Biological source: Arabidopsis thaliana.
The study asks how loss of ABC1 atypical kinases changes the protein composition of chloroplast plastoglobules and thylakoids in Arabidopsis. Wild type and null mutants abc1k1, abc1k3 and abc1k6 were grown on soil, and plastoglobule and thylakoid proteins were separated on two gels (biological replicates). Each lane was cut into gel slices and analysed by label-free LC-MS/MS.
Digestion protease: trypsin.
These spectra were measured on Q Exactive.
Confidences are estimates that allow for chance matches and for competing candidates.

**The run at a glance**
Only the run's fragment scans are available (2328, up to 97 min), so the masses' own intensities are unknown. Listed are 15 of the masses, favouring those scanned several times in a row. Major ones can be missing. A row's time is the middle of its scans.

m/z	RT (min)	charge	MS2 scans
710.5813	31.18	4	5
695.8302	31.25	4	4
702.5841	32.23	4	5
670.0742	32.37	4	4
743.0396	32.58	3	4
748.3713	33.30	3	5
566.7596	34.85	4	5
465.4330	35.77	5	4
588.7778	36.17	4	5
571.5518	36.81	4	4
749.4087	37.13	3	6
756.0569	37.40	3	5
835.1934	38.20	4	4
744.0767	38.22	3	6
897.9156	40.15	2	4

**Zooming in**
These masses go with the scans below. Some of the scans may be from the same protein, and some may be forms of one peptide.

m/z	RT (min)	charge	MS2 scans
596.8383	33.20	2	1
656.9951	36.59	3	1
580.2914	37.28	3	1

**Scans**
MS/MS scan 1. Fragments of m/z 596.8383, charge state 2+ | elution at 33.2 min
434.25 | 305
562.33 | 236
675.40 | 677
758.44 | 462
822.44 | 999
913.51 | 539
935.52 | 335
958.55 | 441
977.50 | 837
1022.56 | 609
Candidate: GLSLM[+15.9949]LQSISK
Certainty: good, 90%
From: Presequence protease 1, chloroplastic/mitochondrial (PREP1, Q9LJL3)
Interpreted peaks: 822.44 -> y(7); 675.40 -> y(6); 1022.56 -> y(9); 758.44 -> y(7)-CH4SO; 958.55 -> y(9)-CH4SO; 935.52 -> y(8); 562.33 -> y(5)

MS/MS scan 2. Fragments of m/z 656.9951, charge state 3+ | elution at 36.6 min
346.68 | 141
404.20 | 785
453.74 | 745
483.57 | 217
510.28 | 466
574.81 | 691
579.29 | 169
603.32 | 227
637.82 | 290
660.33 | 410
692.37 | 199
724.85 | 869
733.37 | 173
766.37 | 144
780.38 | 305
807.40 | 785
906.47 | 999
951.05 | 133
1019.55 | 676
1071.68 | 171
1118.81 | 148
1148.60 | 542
Candidate: unknown

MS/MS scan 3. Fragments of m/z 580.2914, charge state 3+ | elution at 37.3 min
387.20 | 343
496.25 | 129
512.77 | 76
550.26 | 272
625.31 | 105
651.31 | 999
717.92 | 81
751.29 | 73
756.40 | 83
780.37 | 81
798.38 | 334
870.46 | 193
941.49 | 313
Candidate: GSLHTFLNAFTYPDR
Certainty: firm, 99%
From: Presequence protease 1, chloroplastic/mitochondrial (PREP1, Q9LJL3) (or a close relative)
Interpreted peaks: 651.31 -> y(5); 387.20 -> y(3); 798.38 -> y(6); 941.49 -> b(9); 550.26 -> y(4); 870.46 -> b(8); 496.25 -> b(5); 625.31 -> b(6)-H2O; 756.40 -> b(7); 780.37 -> y(6)-H2O

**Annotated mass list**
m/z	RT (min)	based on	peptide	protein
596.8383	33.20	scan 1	GLSLM[+15.9949]LQSISK	PREP1
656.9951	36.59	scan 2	unlabelled	-
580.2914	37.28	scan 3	GSLHTFLNAFTYPDR	PREP1 (or a close relative)

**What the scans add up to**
- Scans 1 and 3: 2 peptides of Presequence protease 1, chloroplastic/mitochondrial (PREP1, Q9LJL3). These scans cover residues 187-201 and 504-514 of its 1080 residues. 1 of the peptides could also come from a close relative.